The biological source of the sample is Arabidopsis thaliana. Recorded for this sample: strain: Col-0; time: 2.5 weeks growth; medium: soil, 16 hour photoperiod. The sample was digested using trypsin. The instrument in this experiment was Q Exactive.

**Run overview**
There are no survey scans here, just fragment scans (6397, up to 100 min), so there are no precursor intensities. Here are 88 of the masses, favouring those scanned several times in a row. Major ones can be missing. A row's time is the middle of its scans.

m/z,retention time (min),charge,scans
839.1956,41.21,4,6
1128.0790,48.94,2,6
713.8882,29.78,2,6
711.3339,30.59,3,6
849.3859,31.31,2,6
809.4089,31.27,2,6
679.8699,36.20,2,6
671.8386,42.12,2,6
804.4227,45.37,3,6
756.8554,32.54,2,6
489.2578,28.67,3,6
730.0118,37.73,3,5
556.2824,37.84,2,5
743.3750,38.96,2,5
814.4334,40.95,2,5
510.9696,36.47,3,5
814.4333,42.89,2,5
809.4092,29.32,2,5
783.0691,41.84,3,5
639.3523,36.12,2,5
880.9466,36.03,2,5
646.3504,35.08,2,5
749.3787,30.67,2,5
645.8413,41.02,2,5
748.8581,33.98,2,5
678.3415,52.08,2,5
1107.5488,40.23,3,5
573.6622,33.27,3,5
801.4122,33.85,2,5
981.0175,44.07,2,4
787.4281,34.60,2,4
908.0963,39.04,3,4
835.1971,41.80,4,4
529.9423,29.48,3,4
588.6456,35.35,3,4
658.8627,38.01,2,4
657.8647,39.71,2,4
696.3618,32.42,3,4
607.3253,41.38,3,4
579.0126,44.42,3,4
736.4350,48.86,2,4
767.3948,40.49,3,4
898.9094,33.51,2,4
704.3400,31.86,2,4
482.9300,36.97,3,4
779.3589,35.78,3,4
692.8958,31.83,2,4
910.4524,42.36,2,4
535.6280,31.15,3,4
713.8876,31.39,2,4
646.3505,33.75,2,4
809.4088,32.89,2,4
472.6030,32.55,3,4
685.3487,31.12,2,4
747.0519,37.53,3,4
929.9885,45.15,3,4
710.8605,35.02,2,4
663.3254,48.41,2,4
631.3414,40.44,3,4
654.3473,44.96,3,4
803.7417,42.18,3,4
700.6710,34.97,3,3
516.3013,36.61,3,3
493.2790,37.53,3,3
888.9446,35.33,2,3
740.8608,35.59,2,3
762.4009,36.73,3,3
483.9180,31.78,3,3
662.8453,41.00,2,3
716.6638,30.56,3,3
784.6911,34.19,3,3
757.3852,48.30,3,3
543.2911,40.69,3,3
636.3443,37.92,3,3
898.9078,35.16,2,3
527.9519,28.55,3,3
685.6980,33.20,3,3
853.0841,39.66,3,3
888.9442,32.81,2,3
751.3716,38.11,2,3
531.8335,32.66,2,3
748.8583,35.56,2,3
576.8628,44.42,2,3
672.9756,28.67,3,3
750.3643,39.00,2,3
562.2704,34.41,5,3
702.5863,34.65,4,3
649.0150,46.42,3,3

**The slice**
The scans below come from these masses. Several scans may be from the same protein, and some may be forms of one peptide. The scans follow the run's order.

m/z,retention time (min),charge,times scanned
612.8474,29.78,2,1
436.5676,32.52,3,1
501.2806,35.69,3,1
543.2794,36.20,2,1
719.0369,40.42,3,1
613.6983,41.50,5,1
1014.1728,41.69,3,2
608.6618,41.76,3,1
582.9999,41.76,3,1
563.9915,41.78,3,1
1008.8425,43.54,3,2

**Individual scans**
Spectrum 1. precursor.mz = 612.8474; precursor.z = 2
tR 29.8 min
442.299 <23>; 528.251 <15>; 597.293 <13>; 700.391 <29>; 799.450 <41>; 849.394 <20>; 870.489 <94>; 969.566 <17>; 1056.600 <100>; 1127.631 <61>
Peak labels:
442.30  y4
700.39  y6
799.45  y7
870.49  y8
969.57  y9
1056.60  y10
1127.63  y11
Candidate sequences:
#1 PASVAVEEVPVK (confident)
Source protein: Light-harvesting complex-like protein 3 isotype 2, chloroplastic (LIL3.2, Q6NKS4)

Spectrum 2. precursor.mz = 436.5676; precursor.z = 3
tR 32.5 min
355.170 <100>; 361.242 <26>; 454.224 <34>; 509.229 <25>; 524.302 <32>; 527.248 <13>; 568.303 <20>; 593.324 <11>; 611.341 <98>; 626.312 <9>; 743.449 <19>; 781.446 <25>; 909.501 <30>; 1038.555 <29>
Peak labels:
361.24  y3
509.23  b5-H2O
524.30  y4
527.25  b5
568.30  y10++
593.32  y5-H2O
611.34  y5
626.31  b6
781.45  y7
909.50  y8
1038.56  y9
Candidate sequences:
#1 ATPEQVASYTLK (confident)
Source protein: Fructose-bisphosphate aldolase 1, chloroplastic (FBA1, Q9SJU4)

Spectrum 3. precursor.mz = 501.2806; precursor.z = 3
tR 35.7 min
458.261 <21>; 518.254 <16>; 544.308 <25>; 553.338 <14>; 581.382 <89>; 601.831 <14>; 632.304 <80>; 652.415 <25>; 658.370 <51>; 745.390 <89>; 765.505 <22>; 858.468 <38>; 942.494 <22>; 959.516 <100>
Peak labels:
458.26  int. LDKT
518.25  y4
544.31  y9++
601.83  y10++
632.30  y5
658.37  y11++
745.39  y6
858.47  y7
942.49  y8-NH3
959.52  y8
Candidate sequences:
#1 SVLDKTIINLDDR (confident)
Source protein: Sedoheptulose-1,7-bisphosphatase, chloroplastic (At3g55800, P46283)

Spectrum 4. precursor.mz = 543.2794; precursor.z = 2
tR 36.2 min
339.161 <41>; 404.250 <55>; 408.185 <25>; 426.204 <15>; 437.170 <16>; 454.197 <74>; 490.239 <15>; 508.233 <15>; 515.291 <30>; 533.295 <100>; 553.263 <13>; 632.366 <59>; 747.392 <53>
Peak labels:
339.16  b3
404.25  y4
426.20  a4
437.17  b4-NH3
454.20  b4
515.29  y5-H2O
533.30  y5
553.26  b5
632.37  y6
747.39  y7
Candidate sequences:
#1 (-17.03)-QLNDVESAVK (fairly confident)
Source protein: Probable plastid-lipid-associated protein 12, chloroplastic (PAP12, Q8LAP6)

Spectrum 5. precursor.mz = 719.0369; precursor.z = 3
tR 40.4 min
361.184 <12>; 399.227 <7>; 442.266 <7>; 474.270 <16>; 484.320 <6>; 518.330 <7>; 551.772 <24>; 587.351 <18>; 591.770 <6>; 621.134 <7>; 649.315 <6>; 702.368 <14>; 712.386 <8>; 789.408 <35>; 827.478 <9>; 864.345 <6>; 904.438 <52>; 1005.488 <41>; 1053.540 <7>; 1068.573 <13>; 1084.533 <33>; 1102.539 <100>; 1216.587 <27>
Peak labels:
361.18  y3
399.23  b4
474.27  y4
551.77  y10++
587.35  y5
702.37  y6
789.41  y7
904.44  y8
1005.49  y9
1053.54  b10
1084.53  y10-H2O
1102.54  y10
1216.59  y11
Candidate sequences:
#1 VLEGLEGIQNPTDSDLIEGR (confident)
Source protein: Probable plastid-lipid-associated protein 12, chloroplastic (PAP12, Q8LAP6)

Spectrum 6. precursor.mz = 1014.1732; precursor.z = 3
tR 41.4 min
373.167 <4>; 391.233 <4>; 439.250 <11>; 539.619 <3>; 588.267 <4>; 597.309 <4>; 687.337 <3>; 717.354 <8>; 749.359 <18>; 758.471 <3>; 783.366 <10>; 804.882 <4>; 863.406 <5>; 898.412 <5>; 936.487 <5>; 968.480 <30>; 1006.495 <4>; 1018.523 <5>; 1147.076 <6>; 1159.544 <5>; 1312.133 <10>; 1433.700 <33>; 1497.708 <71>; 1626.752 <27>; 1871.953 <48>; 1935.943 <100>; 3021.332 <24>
Peak labels:
597.31  y5
749.36  b7
783.37  y7
804.88  y14-H2O++
863.41  y15++
898.41  y8
936.49  y17-CH4SO++
968.48  y17++
1006.50  b10
1433.70  b27++
1497.71  y13
1626.75  y14
1871.95  y17-CH4SO
1935.94  y17
Candidate sequences:
#1 YAAISQDSGLVPIVEPEIM(+15.99)LDGEHGIDR (fairly confident)
Source protein: Fructose-bisphosphate aldolase 1, chloroplastic (FBA1, Q9SJU4)

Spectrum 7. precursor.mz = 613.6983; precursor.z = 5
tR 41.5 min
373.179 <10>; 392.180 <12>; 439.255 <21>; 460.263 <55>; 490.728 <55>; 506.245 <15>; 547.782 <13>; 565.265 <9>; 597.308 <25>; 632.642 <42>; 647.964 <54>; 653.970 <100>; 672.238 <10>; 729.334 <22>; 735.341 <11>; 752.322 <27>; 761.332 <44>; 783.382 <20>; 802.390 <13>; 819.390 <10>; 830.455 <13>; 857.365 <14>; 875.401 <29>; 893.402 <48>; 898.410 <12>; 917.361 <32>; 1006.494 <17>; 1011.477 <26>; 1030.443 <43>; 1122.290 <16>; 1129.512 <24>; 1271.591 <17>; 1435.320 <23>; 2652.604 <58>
Peak labels:
439.26  int. PIVE
506.25  y9++
597.31  y5
653.97  y17+++
729.33  y13-CH4SO++
752.32  y13-H2O++
761.33  y13++
783.38  y7
875.40  y15++
893.40  b9
898.41  y8
1006.49  b10
1011.48  y9
1271.59  y11
Candidate sequences:
#1 YAAISQDSGLVPIVEPEIM(+15.99)LDGEHGIDR + an aluminium ion in place of three protons (+23.958 Da) (site open) (tentative)
Source protein: Fructose-bisphosphate aldolase 1, chloroplastic (FBA1, Q9SJU4), if the peptide is right

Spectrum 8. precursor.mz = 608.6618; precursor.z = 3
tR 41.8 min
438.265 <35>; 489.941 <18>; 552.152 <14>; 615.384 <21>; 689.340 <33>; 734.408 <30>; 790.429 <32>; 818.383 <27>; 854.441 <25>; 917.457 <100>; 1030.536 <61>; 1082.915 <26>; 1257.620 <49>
Peak labels:
689.34  y5
734.41  y12++
818.38  y6
917.46  y7
1030.54  y8
Candidate sequences:
#1 EGVAPINLIVETEFHR (fairly confident)
Source protein: Branched-chain-amino-acid aminotransferase 5, chloroplastic (BCAT5, Q9FYA6)

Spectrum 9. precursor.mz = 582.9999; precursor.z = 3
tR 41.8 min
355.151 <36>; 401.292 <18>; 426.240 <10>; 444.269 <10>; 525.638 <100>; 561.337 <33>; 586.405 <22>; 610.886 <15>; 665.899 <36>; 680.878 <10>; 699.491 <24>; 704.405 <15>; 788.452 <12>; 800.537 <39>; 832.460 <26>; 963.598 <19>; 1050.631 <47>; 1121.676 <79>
Compared with scan 2, this peptide measures about 439.30 Da heavier. Moved by the same mass: scan 2's y3 to 800.54 (y6 here), y4 to 963.60 (y7 here), y5 to 1050.63 (y8 here).
Peak labels:
401.29  y3
525.64  y13+++
561.34  y9++
586.41  y4
665.90  y11-H2O++
699.49  y5
800.54  y6
963.60  y7
1050.63  y8
1121.68  y9
Candidate sequences:
#1 ATPEQVASYTLK(+57.02)LLR (fairly confident)
Source protein: Fructose-bisphosphate aldolase 1, chloroplastic (FBA1, Q9SJU4)

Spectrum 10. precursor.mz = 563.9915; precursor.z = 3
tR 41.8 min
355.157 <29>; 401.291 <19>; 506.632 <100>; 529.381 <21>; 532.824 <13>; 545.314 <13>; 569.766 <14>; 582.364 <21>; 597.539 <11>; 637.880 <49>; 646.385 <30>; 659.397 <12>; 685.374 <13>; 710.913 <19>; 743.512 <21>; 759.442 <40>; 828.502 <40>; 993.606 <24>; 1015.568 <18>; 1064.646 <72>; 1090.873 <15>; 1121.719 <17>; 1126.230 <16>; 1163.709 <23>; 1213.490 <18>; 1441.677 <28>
Relative to scan 9, the neutral mass is about 57.03 Da lighter. Recurring here: that scan's y3. Shifted by that mass, divided by the ion's charge: scan 9's y4 to 529.38, y6 to 743.51, y8 to 993.61, y9 to 1064.65, y9++ to 532.82.
Peak labels:
401.29  y3
529.38  y4
532.82  y9++
582.36  y10++
637.88  y11-NH3++
646.39  y11++
710.91  y12++
743.51  y6
759.44  y13++
993.61  y8
1064.65  y9
1163.71  y10
Candidate sequences:
#1 ATPEQVASYTLKLLR (confident)
Source protein: Fructose-bisphosphate aldolase 1, chloroplastic (FBA1, Q9SJU4)

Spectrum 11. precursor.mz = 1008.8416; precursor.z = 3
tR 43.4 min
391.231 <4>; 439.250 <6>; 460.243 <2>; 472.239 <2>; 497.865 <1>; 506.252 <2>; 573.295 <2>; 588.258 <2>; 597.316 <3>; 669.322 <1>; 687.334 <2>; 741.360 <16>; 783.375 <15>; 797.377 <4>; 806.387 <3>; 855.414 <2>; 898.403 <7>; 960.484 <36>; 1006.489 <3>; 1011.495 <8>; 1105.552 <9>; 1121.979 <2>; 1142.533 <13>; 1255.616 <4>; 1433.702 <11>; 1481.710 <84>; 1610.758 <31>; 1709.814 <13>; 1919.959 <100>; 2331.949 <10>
Against scan 6, this peptide measures about 15.99 Da lighter. Shared peaks include scan 6's b10, y5, y7 and y8. Moved by the same mass, divided by the ion's charge: scan 6's y13 to 1481.71, y14 to 1610.76, y15++ to 855.41, y17 to 1919.96, y17++ to 960.48.
Peak labels:
597.32  y5
741.36  y13++
783.38  y7
797.38  y14-NH3++
855.41  y15++
898.40  y8
960.48  y17++
1006.49  b10
1011.50  y9
1105.55  b11
1142.53  y10
1255.62  y11
1481.71  y13
1610.76  y14
1709.81  y15
1919.96  y17
Candidate sequences:
#1 YAAISQDSGLVPIVEPEIMLDGEHGIDR (fairly confident)
Source protein: Fructose-bisphosphate aldolase 1, chloroplastic (FBA1, Q9SJU4)

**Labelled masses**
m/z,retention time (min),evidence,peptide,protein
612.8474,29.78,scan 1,PASVAVEEVPVK,LIL3.2
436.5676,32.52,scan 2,ATPEQVASYTLK,FBA1
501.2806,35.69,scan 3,SVLDKTIINLDDR,At3g55800
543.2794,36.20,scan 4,(-17.03)-QLNDVESAVK,PAP12
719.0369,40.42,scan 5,VLEGLEGIQNPTDSDLIEGR,PAP12
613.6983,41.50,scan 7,YAAISQDSGLVPIVEPEIM(+15.99)LDGEHGIDR with an aluminium ion in place of three protons (+23.958 Da); the site is not settled (only a guess),"FBA1, if the peptide is right"
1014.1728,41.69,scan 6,YAAISQDSGLVPIVEPEIM(+15.99)LDGEHGIDR,FBA1
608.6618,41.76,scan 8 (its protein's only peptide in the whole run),EGVAPINLIVETEFHR,BCAT5 (rests on one peptide)
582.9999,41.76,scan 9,ATPEQVASYTLK(+57.02)LLR,FBA1
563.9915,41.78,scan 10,ATPEQVASYTLKLLR,FBA1
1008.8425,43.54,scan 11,YAAISQDSGLVPIVEPEIMLDGEHGIDR,FBA1

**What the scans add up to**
- Scans 2, 6, 9, 10 and 11: 3 peptides of Fructose-bisphosphate aldolase 1, chloroplastic (FBA1, Q9SJU4). These scans cover residues 212-239 and 282-296 of its 399 residues. Scan 7 may belong here too.
- Scans 4 and 5: 2 peptides of Probable plastid-lipid-associated protein 12, chloroplastic (PAP12, Q8LAP6). These scans cover residues 96-125 of its 409 residues.